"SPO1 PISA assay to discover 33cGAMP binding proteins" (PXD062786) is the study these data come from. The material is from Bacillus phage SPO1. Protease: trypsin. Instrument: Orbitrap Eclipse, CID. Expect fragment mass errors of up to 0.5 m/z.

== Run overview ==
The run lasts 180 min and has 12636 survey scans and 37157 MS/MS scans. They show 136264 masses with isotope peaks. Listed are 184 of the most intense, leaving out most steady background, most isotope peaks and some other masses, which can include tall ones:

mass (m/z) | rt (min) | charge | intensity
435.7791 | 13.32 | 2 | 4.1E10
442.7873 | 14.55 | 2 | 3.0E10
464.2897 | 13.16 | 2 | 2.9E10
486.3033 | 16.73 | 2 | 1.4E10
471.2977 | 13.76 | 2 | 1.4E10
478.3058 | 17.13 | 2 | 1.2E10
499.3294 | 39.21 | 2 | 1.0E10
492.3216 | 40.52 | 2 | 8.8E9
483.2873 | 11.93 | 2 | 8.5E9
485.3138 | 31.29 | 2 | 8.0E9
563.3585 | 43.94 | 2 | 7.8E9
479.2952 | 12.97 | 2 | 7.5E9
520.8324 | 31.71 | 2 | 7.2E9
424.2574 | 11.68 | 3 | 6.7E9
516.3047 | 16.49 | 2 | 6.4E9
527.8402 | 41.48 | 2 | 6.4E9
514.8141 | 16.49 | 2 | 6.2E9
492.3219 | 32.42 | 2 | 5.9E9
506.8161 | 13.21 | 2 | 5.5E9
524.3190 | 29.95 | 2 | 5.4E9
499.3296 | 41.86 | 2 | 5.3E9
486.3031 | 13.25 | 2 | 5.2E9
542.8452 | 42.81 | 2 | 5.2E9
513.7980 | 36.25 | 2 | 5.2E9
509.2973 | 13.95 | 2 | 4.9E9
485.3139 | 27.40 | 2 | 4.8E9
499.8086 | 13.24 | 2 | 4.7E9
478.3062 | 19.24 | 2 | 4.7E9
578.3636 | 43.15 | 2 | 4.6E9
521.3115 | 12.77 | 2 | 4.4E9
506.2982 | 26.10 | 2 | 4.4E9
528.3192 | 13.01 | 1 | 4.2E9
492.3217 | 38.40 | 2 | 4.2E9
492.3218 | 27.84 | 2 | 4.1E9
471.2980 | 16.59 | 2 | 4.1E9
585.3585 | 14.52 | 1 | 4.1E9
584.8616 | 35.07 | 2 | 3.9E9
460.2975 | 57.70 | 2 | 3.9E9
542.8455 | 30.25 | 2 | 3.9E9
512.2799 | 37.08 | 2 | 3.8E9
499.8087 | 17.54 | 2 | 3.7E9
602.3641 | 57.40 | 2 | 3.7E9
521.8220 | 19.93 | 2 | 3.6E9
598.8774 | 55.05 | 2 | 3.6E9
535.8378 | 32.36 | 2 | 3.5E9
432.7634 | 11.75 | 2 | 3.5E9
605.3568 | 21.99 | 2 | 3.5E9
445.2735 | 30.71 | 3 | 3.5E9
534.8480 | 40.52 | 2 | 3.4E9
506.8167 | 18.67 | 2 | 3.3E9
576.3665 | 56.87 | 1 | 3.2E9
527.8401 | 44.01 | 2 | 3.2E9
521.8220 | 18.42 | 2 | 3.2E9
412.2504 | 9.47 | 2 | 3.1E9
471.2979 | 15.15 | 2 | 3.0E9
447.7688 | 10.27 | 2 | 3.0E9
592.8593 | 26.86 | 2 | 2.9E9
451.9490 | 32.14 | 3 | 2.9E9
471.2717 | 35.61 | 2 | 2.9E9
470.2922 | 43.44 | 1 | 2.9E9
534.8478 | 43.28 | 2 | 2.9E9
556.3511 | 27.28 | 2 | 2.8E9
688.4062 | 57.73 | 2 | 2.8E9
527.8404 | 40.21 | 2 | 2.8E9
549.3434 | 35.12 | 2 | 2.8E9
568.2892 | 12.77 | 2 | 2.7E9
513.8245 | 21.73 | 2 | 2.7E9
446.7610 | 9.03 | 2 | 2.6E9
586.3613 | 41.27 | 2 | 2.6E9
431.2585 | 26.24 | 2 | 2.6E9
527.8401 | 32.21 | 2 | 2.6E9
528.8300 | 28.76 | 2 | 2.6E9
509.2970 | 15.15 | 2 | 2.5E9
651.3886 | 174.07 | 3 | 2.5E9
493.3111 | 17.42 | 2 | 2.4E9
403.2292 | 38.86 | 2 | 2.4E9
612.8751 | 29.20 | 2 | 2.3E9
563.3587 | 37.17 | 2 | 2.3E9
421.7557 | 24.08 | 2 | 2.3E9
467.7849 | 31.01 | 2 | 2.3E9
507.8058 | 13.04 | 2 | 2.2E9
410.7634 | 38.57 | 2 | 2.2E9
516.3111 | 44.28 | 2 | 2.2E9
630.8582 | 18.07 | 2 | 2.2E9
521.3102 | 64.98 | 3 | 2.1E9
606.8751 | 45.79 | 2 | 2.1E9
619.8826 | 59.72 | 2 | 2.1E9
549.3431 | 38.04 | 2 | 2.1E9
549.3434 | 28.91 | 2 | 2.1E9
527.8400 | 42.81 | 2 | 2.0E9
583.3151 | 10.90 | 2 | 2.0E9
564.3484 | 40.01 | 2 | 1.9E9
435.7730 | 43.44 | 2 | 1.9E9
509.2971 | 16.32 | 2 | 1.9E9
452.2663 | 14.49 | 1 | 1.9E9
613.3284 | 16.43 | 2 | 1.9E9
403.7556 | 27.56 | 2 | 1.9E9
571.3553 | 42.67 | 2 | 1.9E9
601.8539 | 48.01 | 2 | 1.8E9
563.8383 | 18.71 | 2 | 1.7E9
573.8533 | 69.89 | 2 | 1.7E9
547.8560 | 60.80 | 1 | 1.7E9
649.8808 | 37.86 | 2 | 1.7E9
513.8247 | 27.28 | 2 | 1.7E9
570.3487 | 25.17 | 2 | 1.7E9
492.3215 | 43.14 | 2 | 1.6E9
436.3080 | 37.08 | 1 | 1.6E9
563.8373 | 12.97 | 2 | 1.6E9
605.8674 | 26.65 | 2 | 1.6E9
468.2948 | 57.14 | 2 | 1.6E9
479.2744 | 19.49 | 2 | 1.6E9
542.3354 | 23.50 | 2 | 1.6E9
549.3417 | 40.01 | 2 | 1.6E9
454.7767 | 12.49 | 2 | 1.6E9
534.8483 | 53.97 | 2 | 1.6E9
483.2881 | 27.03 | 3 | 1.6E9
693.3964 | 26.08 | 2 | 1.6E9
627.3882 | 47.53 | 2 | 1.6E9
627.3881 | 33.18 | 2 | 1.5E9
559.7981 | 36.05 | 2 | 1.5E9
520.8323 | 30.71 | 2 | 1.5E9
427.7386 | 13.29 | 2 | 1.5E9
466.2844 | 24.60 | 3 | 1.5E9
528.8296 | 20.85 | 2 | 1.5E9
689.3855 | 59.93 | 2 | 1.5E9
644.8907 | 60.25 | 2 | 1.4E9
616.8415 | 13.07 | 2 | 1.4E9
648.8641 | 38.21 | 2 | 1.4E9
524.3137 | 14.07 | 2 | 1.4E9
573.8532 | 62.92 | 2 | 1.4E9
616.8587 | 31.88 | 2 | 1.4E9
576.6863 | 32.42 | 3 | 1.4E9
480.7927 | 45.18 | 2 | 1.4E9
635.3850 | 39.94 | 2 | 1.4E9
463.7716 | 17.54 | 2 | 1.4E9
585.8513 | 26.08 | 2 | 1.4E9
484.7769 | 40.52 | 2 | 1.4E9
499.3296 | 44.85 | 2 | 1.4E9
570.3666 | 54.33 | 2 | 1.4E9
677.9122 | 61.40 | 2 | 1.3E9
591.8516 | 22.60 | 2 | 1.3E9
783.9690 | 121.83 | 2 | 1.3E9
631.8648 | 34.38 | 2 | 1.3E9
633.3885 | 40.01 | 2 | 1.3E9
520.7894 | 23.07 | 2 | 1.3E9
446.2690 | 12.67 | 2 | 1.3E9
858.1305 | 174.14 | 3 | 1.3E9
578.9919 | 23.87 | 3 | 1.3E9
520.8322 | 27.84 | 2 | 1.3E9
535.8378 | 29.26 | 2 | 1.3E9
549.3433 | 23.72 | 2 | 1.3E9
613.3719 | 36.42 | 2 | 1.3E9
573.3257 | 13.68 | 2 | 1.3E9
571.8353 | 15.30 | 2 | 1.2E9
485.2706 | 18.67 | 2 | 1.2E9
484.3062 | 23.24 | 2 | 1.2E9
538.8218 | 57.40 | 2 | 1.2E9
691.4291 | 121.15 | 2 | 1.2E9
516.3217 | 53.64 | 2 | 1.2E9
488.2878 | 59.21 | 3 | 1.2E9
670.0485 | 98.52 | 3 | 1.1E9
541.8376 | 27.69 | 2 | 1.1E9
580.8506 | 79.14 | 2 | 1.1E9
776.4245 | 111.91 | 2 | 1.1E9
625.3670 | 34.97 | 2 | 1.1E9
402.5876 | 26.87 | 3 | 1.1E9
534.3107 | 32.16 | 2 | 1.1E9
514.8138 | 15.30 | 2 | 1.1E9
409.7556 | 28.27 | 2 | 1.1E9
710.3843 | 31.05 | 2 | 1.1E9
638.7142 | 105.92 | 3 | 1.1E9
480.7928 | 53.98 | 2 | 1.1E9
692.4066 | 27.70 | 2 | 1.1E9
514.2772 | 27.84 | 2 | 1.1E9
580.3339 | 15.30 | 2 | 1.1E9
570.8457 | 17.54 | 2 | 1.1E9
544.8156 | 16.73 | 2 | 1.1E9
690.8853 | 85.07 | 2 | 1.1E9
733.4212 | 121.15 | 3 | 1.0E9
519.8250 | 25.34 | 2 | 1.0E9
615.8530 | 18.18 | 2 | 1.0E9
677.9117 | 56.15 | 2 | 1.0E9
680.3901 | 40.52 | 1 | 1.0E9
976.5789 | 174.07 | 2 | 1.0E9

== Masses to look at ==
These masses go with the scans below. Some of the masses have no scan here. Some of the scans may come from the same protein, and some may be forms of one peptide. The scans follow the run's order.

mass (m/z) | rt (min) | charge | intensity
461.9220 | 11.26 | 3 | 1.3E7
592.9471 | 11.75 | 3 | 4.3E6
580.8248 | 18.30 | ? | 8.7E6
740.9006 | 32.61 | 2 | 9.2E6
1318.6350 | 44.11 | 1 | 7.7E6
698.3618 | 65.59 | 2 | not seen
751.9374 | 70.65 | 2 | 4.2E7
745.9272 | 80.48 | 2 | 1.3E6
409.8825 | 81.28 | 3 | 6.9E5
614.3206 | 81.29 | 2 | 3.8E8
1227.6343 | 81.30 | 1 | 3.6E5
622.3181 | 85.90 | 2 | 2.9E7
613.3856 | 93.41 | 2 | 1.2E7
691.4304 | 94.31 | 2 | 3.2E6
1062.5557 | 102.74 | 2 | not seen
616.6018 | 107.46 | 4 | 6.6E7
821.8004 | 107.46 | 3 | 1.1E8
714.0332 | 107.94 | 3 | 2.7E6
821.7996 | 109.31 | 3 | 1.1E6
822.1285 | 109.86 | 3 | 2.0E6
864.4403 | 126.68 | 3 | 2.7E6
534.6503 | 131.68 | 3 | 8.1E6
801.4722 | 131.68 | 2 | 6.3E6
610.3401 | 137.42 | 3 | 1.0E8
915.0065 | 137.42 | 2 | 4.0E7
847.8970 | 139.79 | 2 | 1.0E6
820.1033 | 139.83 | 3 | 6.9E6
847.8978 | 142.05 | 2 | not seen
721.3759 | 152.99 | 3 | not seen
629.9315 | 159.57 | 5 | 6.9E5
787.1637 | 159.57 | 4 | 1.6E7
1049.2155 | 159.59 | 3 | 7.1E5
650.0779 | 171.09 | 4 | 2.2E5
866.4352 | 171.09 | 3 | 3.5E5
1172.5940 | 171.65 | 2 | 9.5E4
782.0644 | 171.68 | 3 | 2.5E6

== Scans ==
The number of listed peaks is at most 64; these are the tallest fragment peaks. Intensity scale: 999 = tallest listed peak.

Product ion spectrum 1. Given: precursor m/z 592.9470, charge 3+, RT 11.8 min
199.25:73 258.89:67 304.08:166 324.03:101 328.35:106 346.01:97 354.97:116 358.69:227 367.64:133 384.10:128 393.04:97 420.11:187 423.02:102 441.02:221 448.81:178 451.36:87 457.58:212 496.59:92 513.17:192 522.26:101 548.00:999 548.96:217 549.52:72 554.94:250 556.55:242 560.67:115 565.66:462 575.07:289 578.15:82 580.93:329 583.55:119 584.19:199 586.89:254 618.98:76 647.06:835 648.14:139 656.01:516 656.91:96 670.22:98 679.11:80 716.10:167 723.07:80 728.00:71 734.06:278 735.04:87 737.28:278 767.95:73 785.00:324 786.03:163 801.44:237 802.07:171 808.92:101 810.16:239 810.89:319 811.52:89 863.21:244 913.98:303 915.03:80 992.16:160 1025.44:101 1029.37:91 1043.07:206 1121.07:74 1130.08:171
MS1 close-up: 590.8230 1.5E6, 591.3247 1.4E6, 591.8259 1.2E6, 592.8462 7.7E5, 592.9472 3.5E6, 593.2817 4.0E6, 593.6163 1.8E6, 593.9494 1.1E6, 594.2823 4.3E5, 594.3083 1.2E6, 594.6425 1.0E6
Fragment ions: 304.08 y2, 328.35 y5++, 393.04 y6++, 420.11 b1, 441.02 y3, 457.58 y7++, 496.59 b6++, 522.26 y8++, 548.00 b2, 548.96 b2 iso1, 554.94 y4, 565.66 y9++, 586.89 precursor-H2O+++, 618.98 a3, 647.06 b3, 648.14 b3 iso1, 656.01 y5, 656.91 y5 iso1, 679.11 y11++, 716.10 b4-H2O, 728.00 b10-H2O++, 734.06 b4, 735.04 b4 iso1, 737.28 b10++, 767.95 y6-NH3, 785.00 y6, 786.03 y6 iso1, 801.44 b11++, 863.21 b5, 913.98 y7, 915.03 y7 iso1, 992.16 b6, 1043.07 y8, 1121.07 b7, 1130.08 y9
Candidates:
* [+304.2071]-DQVSEEETNHER 0.99

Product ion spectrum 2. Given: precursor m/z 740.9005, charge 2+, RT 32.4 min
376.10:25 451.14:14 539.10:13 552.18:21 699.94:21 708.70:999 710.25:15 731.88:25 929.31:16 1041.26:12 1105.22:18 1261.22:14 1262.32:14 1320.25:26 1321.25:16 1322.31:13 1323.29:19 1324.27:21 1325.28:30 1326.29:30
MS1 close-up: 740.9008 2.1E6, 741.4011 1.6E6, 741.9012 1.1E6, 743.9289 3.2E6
Fragment ions: 376.10 b1, 451.14 y1, 552.18 y2, 731.88 precursor-H2O++, 929.31 b5
Candidates:
* [+304.2071]-AYM[+15.9949]NETK[+304.2071] 0.70
* something else 0.30

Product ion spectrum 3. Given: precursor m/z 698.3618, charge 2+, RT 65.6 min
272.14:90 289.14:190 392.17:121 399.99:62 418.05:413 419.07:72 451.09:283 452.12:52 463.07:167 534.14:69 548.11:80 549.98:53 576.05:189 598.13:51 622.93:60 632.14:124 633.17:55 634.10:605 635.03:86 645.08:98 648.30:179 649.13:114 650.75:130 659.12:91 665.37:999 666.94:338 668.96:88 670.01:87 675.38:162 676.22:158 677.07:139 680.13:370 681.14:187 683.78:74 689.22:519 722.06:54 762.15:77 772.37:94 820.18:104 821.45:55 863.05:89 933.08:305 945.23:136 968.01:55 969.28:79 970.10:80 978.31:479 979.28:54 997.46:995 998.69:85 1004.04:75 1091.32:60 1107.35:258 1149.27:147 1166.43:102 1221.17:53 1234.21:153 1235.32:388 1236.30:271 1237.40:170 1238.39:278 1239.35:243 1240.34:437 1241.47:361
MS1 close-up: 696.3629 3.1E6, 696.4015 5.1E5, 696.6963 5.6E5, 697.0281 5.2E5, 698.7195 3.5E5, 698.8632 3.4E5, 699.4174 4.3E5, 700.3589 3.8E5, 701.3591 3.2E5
Fragment ions: 392.17 b1, 399.99 y3-H2O, 418.05 y3, 419.07 y3 iso1, 463.07 b2, 548.11 a3, 576.05 b3, 634.10 y5, 635.03 y5 iso1, 689.22 precursor-H2O++, 762.15 b4, 820.18 y6, 933.08 y7, 978.31 b6, 979.28 b6 iso1, 1107.35 b7
Candidates:
* [+304.2071]-SAIWTDENR 0.99

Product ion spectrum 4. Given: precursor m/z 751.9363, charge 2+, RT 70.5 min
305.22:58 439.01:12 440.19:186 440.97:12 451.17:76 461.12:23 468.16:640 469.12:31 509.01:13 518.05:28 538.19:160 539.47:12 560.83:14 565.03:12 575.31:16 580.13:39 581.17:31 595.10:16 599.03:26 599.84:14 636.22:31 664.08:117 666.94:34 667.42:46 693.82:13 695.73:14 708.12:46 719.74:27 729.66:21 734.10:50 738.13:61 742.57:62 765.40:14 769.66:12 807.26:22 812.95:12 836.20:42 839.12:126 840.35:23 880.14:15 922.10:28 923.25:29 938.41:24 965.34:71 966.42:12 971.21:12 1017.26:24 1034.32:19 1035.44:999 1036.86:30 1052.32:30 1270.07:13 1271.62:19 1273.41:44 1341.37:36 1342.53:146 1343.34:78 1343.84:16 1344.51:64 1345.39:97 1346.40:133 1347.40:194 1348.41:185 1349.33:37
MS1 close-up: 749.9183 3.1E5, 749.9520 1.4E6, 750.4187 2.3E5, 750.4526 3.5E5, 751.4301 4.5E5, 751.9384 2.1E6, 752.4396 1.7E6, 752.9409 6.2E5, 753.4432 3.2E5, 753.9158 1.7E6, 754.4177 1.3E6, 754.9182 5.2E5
Fragment ions: 440.19 a1, 451.17 y1, 468.16 b1, 469.12 b1 iso1, 538.19 y2, 636.22 a3, 664.08 b3, 667.42 y3, 738.13 y4, 836.20 b5, 839.12 y5, 938.41 y6, 965.34 b6, 966.42 b6 iso1, 1035.44 y7, 1052.32 b7
Candidates:
* [+304.2071]-YPVTAESK[+304.2071] 0.99

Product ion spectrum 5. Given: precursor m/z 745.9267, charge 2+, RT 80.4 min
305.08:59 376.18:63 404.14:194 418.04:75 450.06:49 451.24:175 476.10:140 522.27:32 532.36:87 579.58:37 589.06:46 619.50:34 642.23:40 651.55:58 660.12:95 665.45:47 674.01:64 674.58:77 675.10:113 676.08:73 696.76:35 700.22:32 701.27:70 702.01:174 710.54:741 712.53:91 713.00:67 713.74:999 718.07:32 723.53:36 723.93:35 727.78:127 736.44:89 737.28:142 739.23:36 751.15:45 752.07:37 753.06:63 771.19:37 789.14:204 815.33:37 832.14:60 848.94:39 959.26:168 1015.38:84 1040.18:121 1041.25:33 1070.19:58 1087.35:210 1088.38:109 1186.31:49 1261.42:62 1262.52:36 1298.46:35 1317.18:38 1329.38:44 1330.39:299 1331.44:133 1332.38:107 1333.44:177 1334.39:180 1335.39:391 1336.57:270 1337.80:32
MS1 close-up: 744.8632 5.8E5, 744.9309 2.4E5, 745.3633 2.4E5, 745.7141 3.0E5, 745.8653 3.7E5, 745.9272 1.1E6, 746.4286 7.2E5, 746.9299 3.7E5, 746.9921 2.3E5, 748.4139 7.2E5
Fragment ions: 376.18 a1, 404.14 b1, 476.10 y4, 532.36 b2, 589.06 b3, 702.01 y6, 771.19 b5-H2O, 789.14 b5, 815.33 y7, 959.26 y9, 1015.38 b7, 1087.35 y10, 1088.38 y10 iso1, 1186.31 b9-NH3, 1298.46 b10-H2O
Candidates:
* [+304.2071]-VQGSLPETSIR 0.99

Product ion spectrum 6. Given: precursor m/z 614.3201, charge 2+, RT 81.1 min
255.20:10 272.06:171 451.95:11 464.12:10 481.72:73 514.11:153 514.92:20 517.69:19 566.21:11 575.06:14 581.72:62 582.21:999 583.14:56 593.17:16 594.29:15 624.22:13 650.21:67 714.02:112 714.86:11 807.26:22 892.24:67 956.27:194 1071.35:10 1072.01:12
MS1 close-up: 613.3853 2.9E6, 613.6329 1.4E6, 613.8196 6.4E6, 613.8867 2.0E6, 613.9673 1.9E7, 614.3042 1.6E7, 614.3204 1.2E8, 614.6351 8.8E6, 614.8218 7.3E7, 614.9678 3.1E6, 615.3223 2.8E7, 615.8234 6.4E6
Fragment ions: 272.06 y2, 514.11 y4, 514.92 y4 iso1, 582.21 b2-NH3, 583.14 b2-NH3 iso1, 714.02 b3, 714.86 b3 iso1, 956.27 b5
Candidates:
* [+304.2071]-M[+15.9949]FDIEPR 0.90

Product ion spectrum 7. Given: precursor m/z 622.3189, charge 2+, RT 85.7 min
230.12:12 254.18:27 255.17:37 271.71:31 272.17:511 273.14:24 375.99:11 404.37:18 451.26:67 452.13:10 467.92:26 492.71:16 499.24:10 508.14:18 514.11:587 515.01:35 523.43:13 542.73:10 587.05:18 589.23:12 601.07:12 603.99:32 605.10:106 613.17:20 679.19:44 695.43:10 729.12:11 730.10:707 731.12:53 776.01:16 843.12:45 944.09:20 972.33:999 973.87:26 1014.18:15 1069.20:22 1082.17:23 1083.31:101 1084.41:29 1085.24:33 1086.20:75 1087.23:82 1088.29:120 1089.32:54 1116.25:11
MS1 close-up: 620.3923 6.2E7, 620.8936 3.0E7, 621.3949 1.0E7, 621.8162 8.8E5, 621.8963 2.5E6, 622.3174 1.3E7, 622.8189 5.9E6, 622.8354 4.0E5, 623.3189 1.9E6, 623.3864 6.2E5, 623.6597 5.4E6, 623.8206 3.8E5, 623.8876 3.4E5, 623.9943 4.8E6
Against scan 6, the neutral mass is about 16.00 Da heavier. Shared peaks include scan 6's y2 and y4. Moved by the same mass: that scan's b3 to 730.10, b5 to 972.33.
Fragment ions: 272.17 y2, 467.92 b1, 514.11 y4, 515.01 y4 iso1, 613.17 precursor-H2O++, 730.10 b3, 731.12 b3 iso1, 843.12 b4, 972.33 b5, 1069.20 b6
Candidates:
* [+304.2071]-M[+31.9898]FDIEPR 0.90

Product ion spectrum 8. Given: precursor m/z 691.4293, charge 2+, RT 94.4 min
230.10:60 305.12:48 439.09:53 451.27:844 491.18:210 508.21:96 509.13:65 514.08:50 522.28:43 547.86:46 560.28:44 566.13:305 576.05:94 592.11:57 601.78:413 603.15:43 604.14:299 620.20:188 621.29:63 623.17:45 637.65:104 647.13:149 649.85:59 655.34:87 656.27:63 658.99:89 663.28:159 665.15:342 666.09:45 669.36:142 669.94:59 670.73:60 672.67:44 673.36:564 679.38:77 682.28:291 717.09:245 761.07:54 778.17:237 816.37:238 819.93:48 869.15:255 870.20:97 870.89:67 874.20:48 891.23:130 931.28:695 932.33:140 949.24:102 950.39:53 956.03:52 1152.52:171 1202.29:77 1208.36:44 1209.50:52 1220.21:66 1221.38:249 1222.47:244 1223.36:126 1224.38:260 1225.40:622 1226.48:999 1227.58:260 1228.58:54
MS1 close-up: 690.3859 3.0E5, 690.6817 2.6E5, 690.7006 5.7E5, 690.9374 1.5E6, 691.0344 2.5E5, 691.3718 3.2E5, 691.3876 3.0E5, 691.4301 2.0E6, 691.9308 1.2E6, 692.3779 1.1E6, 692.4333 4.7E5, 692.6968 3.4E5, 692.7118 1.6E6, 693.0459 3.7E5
Fragment ions: 451.27 y1, 491.18 b2, 566.13 y2, 576.05 a3, 604.14 b3, 647.13 y3-H2O, 665.15 y3, 666.09 y3 iso1, 682.28 precursor-H2O++, 717.09 b4, 778.17 y4, 816.37 b5, 891.23 y5, 931.28 b6, 932.33 b6 iso1
Candidates:
* [+304.2071]-GEIIVDK[+304.2071] 0.95

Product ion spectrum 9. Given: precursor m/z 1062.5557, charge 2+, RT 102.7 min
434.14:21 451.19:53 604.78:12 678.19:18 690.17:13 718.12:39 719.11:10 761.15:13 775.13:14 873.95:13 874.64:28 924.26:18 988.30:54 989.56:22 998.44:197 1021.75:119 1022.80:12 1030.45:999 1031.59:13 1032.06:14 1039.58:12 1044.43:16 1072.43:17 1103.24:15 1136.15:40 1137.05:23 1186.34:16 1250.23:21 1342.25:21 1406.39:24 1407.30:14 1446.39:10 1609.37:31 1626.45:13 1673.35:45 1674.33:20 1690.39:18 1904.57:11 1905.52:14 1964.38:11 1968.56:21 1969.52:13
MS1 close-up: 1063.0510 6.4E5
Fragment ions: 451.19 y1, 678.19 y3, 718.12 b4, 719.11 b4 iso1, 988.30 y5, 1136.15 b8, 1137.05 b8 iso1, 1250.23 y7, 1406.39 y9, 1407.30 y9 iso1, 1446.39 b10, 1673.35 b12, 1674.33 b12 iso1
Candidates:
* [+304.2071]-EGNIGVM[+15.9949]DYM[+15.9949]NIK[+304.2071] 0.90

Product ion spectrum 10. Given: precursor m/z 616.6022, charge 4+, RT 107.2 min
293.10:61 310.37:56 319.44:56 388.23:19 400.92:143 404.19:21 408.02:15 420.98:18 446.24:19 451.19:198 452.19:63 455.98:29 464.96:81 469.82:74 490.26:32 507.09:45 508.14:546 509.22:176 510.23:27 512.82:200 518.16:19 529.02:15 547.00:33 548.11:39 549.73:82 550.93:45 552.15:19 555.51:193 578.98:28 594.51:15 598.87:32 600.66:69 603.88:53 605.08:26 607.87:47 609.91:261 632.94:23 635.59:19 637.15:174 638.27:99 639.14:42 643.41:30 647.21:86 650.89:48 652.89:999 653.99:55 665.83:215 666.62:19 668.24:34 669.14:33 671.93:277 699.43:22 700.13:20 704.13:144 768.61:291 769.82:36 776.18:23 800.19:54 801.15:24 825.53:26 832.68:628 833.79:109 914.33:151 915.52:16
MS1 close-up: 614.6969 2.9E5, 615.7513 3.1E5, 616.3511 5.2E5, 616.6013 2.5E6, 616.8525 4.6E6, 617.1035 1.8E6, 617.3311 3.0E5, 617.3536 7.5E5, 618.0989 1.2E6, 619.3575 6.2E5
Fragment ions: 400.92 y4++, 451.19 y1, 452.19 y1 iso1, 508.14 y2, 509.22 y2 iso1, 637.15 y3, 668.24 b6++, 704.13 b7++, 768.61 b8++, 800.19 y4, 801.15 y4 iso1, 832.68 b9++, 914.33 b10++
Candidates:
* [+304.2071]-K[+304.2071]LELENAEQYEGK[+304.2071] 0.99

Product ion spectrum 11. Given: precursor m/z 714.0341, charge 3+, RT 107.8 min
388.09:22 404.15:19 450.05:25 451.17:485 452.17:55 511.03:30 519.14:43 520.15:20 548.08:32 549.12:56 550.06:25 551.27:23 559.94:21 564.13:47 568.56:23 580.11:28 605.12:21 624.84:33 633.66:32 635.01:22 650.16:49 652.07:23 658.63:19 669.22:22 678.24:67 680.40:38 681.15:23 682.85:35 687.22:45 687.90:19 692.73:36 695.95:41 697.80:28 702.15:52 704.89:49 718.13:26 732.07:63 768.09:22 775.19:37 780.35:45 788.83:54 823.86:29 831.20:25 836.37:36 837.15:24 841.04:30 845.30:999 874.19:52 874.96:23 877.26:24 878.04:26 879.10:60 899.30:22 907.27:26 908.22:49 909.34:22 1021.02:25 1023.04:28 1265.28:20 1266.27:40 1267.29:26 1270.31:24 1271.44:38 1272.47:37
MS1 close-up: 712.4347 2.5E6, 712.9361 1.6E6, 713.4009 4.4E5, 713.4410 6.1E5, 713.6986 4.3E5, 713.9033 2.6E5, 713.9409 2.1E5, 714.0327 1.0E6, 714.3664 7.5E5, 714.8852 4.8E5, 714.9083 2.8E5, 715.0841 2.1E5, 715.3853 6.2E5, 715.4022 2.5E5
Compared with scan 9, the neutral mass is about 15.98 Da heavier. The peaks in common include scan 9's b4, y1 and y3. Shifted by that mass: that scan's y7 to 1266.27.
Fragment ions: 451.17 y1, 452.17 y1 iso1, 564.13 y2, 605.12 b3, 633.66 y7++, 678.24 y3, 718.13 b4, 775.19 b5, 845.30 b12++, 874.19 b6, 1266.27 y7, 1267.29 y7 iso1
Candidates:
* [+304.2071]-EGNIGVM[+15.9949]DYM[+31.9898]NIK[+304.2071] 0.90

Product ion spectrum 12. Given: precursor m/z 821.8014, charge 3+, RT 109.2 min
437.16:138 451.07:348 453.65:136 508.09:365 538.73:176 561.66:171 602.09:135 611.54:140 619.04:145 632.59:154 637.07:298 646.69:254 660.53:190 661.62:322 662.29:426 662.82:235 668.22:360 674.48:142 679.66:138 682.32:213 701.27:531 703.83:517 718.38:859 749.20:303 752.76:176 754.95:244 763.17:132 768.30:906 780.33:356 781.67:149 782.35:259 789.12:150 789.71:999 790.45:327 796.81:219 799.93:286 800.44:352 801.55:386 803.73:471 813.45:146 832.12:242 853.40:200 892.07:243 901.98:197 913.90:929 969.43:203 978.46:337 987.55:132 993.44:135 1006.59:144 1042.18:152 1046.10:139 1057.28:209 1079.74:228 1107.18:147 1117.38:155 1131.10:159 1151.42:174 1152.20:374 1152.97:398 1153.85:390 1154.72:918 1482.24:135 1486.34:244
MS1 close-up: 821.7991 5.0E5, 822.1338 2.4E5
The same neutral mass as scan 10, in a different charge state, but 2 min later. Recurring here: that scan's b6++, b7++, b8++, b10++, y1, y2, y3 and y4.
Fragment ions: 451.07 y1, 508.09 y2, 637.07 y3, 668.22 b6++, 703.83 b7++, 768.30 b8++, 800.44 y4, 913.90 b10++, 969.43 b11-H2O++, 978.46 b11++, 1057.28 y6
Candidates:
* [+304.2071]-K[+304.2071]LELENAEQYEGK[+304.2071] 0.99

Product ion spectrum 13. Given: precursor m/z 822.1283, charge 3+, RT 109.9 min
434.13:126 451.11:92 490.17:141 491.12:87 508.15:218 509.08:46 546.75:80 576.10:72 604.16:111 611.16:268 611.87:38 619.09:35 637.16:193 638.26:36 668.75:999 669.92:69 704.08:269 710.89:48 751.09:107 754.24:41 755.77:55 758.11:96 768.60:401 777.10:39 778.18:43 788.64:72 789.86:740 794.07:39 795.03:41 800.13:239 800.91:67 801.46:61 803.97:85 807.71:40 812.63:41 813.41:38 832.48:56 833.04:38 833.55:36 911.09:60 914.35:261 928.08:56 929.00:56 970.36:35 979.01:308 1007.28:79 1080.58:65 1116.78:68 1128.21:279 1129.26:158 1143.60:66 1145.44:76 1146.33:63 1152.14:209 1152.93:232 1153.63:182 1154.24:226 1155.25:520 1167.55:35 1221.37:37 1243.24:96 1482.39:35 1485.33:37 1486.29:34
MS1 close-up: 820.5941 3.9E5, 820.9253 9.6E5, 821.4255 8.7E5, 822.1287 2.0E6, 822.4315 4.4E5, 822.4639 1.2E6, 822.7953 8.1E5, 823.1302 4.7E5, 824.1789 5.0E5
Compared with scan 12, this peptide measures about 0.98 Da heavier. The peaks in common include scan 12's b7++, b8++, b10++, y1, y2, y3 and y4.
Fragment ions: 434.13 y1-NH3, 451.11 y1, 490.17 b3++ or y2-H2O, 508.15 y2, 509.08 y2 iso1, 546.75 b4++, 611.16 b5++, 619.09 y3-H2O, 637.16 y3, 638.26 y3 iso1, 668.75 b6++, 704.08 b7++, 768.60 b8++, 800.13 y4, 807.71 y11++, 833.04 b9++, 914.35 b10++, 979.01 b11++, 1007.28 b12++, 1128.21 y7, 1129.26 y7 iso1, 1221.37 b5, 1243.24 y8, 1485.33 y10, 1486.29 y10 iso1
Candidates:
* [+304.2071]-K[+304.2071]LELEN[+0.9840]AEQYEGK[+304.2071] 0.75
* [+304.2071]-K[+304.2071]LELENAEQ[+0.9840]YEGK[+304.2071] 0.15

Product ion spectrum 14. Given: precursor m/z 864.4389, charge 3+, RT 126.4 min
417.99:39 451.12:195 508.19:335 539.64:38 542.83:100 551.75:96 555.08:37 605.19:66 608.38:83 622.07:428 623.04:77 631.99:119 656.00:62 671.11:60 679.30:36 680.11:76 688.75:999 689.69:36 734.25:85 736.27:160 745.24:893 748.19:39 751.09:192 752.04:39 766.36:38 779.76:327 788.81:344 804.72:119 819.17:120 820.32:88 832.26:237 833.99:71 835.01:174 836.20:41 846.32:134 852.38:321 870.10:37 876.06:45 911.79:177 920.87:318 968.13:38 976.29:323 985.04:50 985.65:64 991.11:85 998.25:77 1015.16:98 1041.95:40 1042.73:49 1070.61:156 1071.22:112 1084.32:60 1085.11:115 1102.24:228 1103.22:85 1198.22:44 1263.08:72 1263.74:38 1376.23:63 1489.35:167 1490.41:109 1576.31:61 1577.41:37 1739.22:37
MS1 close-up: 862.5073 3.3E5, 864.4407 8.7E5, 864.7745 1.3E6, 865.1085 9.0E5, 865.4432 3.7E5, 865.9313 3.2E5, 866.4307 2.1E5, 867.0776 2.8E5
Fragment ions: 451.12 y1, 508.19 y2, 551.75 y7++, 555.08 b2, 605.19 y3-NH3, 608.38 y8++, 622.07 y3, 631.99 b9++, 688.75 b10++, 734.25 y4-NH3, 736.27 b11-H2O++, 745.24 b11++, 748.19 y11-H2O++, 751.09 y4, 752.04 y4 iso1, 779.76 b12-H2O++, 788.81 b12++, 819.17 b4, 852.38 y5, 870.10 b13++, 876.06 b5, 911.79 b14-H2O++, 920.87 b14++, 968.13 y15++, 976.29 b15-H2O++, 991.11 b6, 998.25 y6-NH3, 1015.16 y6, 1070.61 b17++, 1084.32 y7-H2O, 1102.24 y7, 1103.22 y7 iso1, 1376.23 b10, 1489.35 b11, 1490.41 b11 iso1
Candidates:
* [+304.2071]-SYTYGDSGQLLSYTENGK[+304.2071] 0.99

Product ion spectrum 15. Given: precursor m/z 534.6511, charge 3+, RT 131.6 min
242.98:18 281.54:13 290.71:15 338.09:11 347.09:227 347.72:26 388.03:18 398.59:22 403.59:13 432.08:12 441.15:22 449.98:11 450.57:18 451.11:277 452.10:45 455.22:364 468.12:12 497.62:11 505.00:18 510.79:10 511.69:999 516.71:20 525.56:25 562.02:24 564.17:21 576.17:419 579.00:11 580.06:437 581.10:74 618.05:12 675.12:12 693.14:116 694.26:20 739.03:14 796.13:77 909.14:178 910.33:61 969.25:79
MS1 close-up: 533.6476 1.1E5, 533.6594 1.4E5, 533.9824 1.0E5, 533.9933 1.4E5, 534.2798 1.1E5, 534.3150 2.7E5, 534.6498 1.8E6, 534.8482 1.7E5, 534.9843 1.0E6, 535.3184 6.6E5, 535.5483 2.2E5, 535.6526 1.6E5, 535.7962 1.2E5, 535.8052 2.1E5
Fragment ions: 347.09 y3++, 398.59 b5++, 451.11 y1, 455.22 b6++, 511.69 b7++, 562.02 y2-H2O, 576.17 b8++ or y8++, 580.06 y2, 581.10 y2 iso1, 693.14 y3, 694.26 y3 iso1, 796.13 b5, 909.14 b6, 910.33 b6 iso1
Candidates:
* [+304.2071]-FSAEGIIEK[+304.2071] 0.99

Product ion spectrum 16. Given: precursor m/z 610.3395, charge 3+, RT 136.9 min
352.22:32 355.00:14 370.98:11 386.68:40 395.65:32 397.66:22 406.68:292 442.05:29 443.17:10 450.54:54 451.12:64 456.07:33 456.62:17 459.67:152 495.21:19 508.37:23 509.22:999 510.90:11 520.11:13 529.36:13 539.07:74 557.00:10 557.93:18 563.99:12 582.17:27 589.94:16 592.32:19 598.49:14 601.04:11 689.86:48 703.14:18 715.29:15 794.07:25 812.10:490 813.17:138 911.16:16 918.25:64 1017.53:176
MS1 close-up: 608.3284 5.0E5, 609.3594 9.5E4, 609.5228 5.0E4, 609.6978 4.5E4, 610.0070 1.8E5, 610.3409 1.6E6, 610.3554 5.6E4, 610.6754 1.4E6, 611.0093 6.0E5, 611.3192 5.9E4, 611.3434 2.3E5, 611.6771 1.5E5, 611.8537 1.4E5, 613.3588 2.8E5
Fragment ions: 397.66 y8-H2O++, 406.68 y8++, 442.05 y4, 443.17 y4 iso1, 456.07 y9++, 459.67 b6++, 509.22 b7++, 539.07 y5-H2O, 812.10 y8, 813.17 y8 iso1, 918.25 b6, 1017.53 b7
Candidates:
* [+304.2071]-GIDLSQVPTGDPLGR 0.99

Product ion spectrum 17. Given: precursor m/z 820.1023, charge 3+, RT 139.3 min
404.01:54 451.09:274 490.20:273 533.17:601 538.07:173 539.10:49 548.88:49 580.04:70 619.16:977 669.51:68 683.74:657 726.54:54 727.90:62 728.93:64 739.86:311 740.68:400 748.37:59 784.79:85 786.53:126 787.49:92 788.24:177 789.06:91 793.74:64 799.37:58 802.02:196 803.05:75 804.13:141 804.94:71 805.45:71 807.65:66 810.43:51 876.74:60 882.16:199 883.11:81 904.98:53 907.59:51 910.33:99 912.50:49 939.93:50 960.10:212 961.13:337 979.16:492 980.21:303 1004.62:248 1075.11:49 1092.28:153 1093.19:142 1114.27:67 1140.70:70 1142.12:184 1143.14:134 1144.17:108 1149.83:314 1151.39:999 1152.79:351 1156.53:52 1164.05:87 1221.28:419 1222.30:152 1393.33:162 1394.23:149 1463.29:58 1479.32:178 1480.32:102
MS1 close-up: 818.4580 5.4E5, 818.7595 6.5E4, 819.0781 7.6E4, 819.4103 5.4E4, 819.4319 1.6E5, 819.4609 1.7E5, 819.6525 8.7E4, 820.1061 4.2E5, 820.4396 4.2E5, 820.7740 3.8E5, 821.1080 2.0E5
Fragment ions: 404.01 b1, 490.20 y9++, 533.17 b6++, 619.16 b8++, 683.74 b9++, 740.68 b10++, 804.13 b4-NH3, 804.94 b4-NH3 iso1, 882.16 y8, 883.11 y8 iso1, 979.16 y9, 980.21 y9 iso1, 1092.28 y10, 1142.12 b18++, 1221.28 y11, 1222.30 y11 iso1, 1393.33 y13, 1394.23 y13 iso1, 1479.32 b10, 1480.32 b10 iso1
Candidates:
* [+304.2071]-VFNREDGDELPPGVNQLVR 0.98

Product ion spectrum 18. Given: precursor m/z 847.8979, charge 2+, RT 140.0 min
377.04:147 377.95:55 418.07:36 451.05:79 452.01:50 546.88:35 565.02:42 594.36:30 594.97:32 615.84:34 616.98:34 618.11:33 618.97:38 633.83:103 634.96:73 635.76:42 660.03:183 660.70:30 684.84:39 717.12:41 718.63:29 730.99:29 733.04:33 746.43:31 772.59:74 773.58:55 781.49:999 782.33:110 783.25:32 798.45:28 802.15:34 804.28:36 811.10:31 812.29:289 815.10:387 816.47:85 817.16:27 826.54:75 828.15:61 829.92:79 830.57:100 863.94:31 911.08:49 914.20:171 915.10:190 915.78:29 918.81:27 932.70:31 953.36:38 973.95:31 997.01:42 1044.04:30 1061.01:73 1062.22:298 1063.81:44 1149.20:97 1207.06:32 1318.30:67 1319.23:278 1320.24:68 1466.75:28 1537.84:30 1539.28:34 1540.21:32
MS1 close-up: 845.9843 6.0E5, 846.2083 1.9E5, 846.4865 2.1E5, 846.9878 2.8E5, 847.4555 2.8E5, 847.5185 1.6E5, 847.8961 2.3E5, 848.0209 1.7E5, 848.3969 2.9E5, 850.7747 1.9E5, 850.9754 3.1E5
Fragment ions: 377.04 y3, 546.88 y5, 616.98 y6-NH3, 633.83 y6, 781.49 y7, 782.33 y7 iso1, 815.10 b4, 914.20 b5, 1062.22 y10-H2O, 1318.30 b9
Candidates:
* [+304.2071]-M[+15.9949]YAEVFSGLNED 0.98

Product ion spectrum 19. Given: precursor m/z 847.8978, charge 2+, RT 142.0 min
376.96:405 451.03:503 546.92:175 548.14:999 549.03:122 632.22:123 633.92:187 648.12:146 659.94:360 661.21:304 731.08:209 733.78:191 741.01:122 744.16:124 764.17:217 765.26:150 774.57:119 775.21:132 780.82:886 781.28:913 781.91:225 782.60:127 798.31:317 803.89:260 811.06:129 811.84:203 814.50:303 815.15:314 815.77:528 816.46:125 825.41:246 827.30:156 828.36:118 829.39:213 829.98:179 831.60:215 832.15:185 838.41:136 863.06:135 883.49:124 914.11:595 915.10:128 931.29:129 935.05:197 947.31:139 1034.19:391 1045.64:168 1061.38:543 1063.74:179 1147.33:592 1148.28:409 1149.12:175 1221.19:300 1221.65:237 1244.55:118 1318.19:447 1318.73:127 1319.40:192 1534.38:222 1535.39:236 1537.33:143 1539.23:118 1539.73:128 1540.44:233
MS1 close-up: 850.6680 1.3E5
Fragment ions: 376.96 y3, 546.92 y5, 633.92 y6, 764.17 y7-NH3, 781.28 y7, 815.15 b4, 914.11 b5, 915.10 b5 iso1, 1061.38 b6
Candidates:
* [+304.2071]-M[+15.9949]YAEVFSGLNED 0.40
* something else 0.60

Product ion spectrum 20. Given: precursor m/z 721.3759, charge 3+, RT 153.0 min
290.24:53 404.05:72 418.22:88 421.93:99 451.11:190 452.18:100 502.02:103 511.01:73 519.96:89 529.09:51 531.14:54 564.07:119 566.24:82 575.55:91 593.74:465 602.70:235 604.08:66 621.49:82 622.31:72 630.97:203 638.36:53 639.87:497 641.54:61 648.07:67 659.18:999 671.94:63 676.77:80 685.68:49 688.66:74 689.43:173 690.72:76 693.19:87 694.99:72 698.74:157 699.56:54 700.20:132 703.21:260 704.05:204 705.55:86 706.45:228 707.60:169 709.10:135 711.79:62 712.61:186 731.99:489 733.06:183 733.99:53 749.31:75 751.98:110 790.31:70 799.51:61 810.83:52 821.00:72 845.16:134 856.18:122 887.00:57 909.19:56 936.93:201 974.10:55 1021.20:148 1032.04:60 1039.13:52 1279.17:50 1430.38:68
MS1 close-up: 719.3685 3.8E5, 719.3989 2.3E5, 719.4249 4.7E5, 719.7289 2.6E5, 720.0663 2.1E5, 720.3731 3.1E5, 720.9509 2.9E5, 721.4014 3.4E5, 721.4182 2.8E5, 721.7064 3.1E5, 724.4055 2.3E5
Fragment ions: none made
Candidates: no confident match

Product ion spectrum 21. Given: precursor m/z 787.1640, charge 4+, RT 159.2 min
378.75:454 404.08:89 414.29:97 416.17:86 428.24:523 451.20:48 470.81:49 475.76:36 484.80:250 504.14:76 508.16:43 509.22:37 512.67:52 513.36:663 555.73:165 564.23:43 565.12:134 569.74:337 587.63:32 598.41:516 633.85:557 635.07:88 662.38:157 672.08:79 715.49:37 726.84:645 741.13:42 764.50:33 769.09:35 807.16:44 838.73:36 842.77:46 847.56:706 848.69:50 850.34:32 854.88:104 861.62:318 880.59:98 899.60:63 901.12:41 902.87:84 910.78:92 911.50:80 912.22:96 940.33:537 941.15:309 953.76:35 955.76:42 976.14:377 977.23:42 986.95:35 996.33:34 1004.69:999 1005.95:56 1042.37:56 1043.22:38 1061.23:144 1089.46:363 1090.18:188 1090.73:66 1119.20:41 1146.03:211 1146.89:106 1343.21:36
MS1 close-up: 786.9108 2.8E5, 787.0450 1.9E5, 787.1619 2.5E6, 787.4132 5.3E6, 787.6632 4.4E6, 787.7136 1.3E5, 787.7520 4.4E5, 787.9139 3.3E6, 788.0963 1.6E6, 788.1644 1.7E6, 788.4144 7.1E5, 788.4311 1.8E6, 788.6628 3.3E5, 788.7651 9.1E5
Fragment ions: 378.75 b5++, 416.17 y4, 428.24 b6++, 484.80 b7++, 513.36 b8++, 569.74 b9++, 598.41 b10++, 633.85 b11++, 662.38 b12++, 726.84 y21+++ or b13++, 847.56 y15++, 902.87 y16-H2O++, 910.78 b24+++, 912.22 y16++, 940.33 y17++, 976.14 y18++, 1004.69 y19++, 1061.23 y20++, 1089.46 y21++, 1146.03 y22++
Candidates:
* [+304.2071]-AAGHDVIGLGAGEPDFNTPQHIIDAAVR 0.90

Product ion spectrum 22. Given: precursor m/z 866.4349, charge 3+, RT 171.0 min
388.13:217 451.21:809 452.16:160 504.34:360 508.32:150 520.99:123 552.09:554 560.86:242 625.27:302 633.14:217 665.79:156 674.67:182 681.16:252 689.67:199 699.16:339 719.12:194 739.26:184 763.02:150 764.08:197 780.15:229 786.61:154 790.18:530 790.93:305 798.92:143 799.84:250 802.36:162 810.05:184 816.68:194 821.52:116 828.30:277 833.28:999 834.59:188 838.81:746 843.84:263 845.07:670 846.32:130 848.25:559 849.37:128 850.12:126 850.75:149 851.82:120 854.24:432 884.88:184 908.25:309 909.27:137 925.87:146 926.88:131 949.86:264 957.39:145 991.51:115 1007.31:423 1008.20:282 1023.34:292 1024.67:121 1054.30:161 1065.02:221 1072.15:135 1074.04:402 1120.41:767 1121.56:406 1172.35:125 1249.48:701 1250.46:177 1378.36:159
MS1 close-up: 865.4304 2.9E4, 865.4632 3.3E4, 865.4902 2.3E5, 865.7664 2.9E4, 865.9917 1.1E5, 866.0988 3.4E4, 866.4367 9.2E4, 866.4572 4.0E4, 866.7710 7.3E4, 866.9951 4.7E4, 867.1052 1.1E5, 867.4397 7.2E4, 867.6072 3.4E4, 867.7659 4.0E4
Fragment ions: 451.21 y1, 452.16 y1 iso1, 552.09 y2, 625.27 b8++, 633.14 b3, 674.67 y8++, 689.67 b9++, 699.16 y3, 739.26 y9++, 780.15 b4, 828.30 y4, 845.07 y11++, 908.25 b5, 949.86 b13++, 957.39 y5, 1007.31 b6, 1008.20 b6 iso1, 1023.34 b14++, 1054.30 y6-H2O, 1072.15 y6, 1074.04 b15++, 1120.41 b7, 1121.56 b7 iso1, 1249.48 b8, 1250.46 b8 iso1
Candidates:
* [+304.2071]-NTLFQVIEEM[+15.9949]DEEM[+15.9949]TK[+304.2071] 0.99

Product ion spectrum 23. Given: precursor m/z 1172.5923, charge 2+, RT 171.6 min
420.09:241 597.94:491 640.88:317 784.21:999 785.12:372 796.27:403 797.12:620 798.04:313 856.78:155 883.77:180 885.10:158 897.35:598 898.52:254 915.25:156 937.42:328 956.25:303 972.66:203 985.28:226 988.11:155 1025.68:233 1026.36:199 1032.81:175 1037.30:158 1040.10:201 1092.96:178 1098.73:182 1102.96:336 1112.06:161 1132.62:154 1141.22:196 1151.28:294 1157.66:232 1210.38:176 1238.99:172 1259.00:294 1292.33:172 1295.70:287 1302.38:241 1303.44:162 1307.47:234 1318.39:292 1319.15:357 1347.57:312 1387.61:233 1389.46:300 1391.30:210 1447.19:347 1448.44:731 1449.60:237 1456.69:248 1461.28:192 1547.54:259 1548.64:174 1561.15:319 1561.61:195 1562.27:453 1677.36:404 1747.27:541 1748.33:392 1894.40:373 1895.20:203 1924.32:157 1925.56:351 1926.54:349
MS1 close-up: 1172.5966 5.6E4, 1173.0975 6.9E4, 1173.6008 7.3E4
Fragment ions: 420.09 b1, 597.94 y2, 784.21 y4, 785.12 y4 iso1, 797.12 b4, 798.04 b4 iso1, 897.35 y5, 898.52 y5 iso1, 1026.36 y6, 1302.38 y8, 1303.44 y8 iso1, 1318.39 b9, 1389.46 y9, 1447.19 b10, 1547.54 y11, 1548.64 y11 iso1
Candidates:
* [+304.2071]-DTFESASEFELGEFK[+304.2071] 0.99

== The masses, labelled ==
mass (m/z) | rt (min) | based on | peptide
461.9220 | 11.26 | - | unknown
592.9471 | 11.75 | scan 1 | [+304.2071]-DQVSEEETNHER
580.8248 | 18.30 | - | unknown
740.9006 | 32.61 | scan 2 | [+304.2071]-AYM[+15.9949]NETK[+304.2071] (uncertain)
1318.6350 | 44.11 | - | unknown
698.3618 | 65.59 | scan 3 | [+304.2071]-SAIWTDENR
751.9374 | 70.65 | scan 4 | [+304.2071]-YPVTAESK[+304.2071]
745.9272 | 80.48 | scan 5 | [+304.2071]-VQGSLPETSIR
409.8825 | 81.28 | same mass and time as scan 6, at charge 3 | [+304.2071]-M[+15.9949]FDIEPR
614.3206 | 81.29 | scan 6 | [+304.2071]-M[+15.9949]FDIEPR
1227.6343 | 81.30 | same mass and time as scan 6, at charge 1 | [+304.2071]-M[+15.9949]FDIEPR
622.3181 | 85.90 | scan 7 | [+304.2071]-M[+31.9898]FDIEPR
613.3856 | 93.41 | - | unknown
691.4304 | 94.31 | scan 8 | [+304.2071]-GEIIVDK[+304.2071]
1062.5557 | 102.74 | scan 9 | [+304.2071]-EGNIGVM[+15.9949]DYM[+15.9949]NIK[+304.2071]
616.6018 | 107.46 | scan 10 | [+304.2071]-K[+304.2071]LELENAEQYEGK[+304.2071]
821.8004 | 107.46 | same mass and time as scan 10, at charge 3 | [+304.2071]-K[+304.2071]LELENAEQYEGK[+304.2071]
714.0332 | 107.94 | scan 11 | [+304.2071]-EGNIGVM[+15.9949]DYM[+31.9898]NIK[+304.2071]
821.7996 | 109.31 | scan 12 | [+304.2071]-K[+304.2071]LELENAEQYEGK[+304.2071]
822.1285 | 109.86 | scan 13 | [+304.2071]-K[+304.2071]LELEN[+0.9840]AEQYEGK[+304.2071] (site uncertain)
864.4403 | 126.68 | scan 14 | [+304.2071]-SYTYGDSGQLLSYTENGK[+304.2071]
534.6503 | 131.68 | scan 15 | [+304.2071]-FSAEGIIEK[+304.2071]
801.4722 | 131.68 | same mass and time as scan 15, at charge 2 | [+304.2071]-FSAEGIIEK[+304.2071]
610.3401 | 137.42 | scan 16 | [+304.2071]-GIDLSQVPTGDPLGR
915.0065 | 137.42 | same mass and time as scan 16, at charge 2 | [+304.2071]-GIDLSQVPTGDPLGR
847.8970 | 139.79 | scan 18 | [+304.2071]-M[+15.9949]YAEVFSGLNED
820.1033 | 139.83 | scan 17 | [+304.2071]-VFNREDGDELPPGVNQLVR
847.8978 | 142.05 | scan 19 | [+304.2071]-M[+15.9949]YAEVFSGLNED (only a guess)
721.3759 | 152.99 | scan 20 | unknown
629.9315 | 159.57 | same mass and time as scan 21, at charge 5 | [+304.2071]-AAGHDVIGLGAGEPDFNTPQHIIDAAVR
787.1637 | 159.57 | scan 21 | [+304.2071]-AAGHDVIGLGAGEPDFNTPQHIIDAAVR
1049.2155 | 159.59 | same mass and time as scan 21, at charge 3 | [+304.2071]-AAGHDVIGLGAGEPDFNTPQHIIDAAVR
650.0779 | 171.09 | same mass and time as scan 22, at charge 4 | [+304.2071]-NTLFQVIEEM[+15.9949]DEEM[+15.9949]TK[+304.2071]
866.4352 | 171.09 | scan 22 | [+304.2071]-NTLFQVIEEM[+15.9949]DEEM[+15.9949]TK[+304.2071]
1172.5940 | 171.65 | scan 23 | [+304.2071]-DTFESASEFELGEFK[+304.2071]
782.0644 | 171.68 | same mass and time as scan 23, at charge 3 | [+304.2071]-DTFESASEFELGEFK[+304.2071]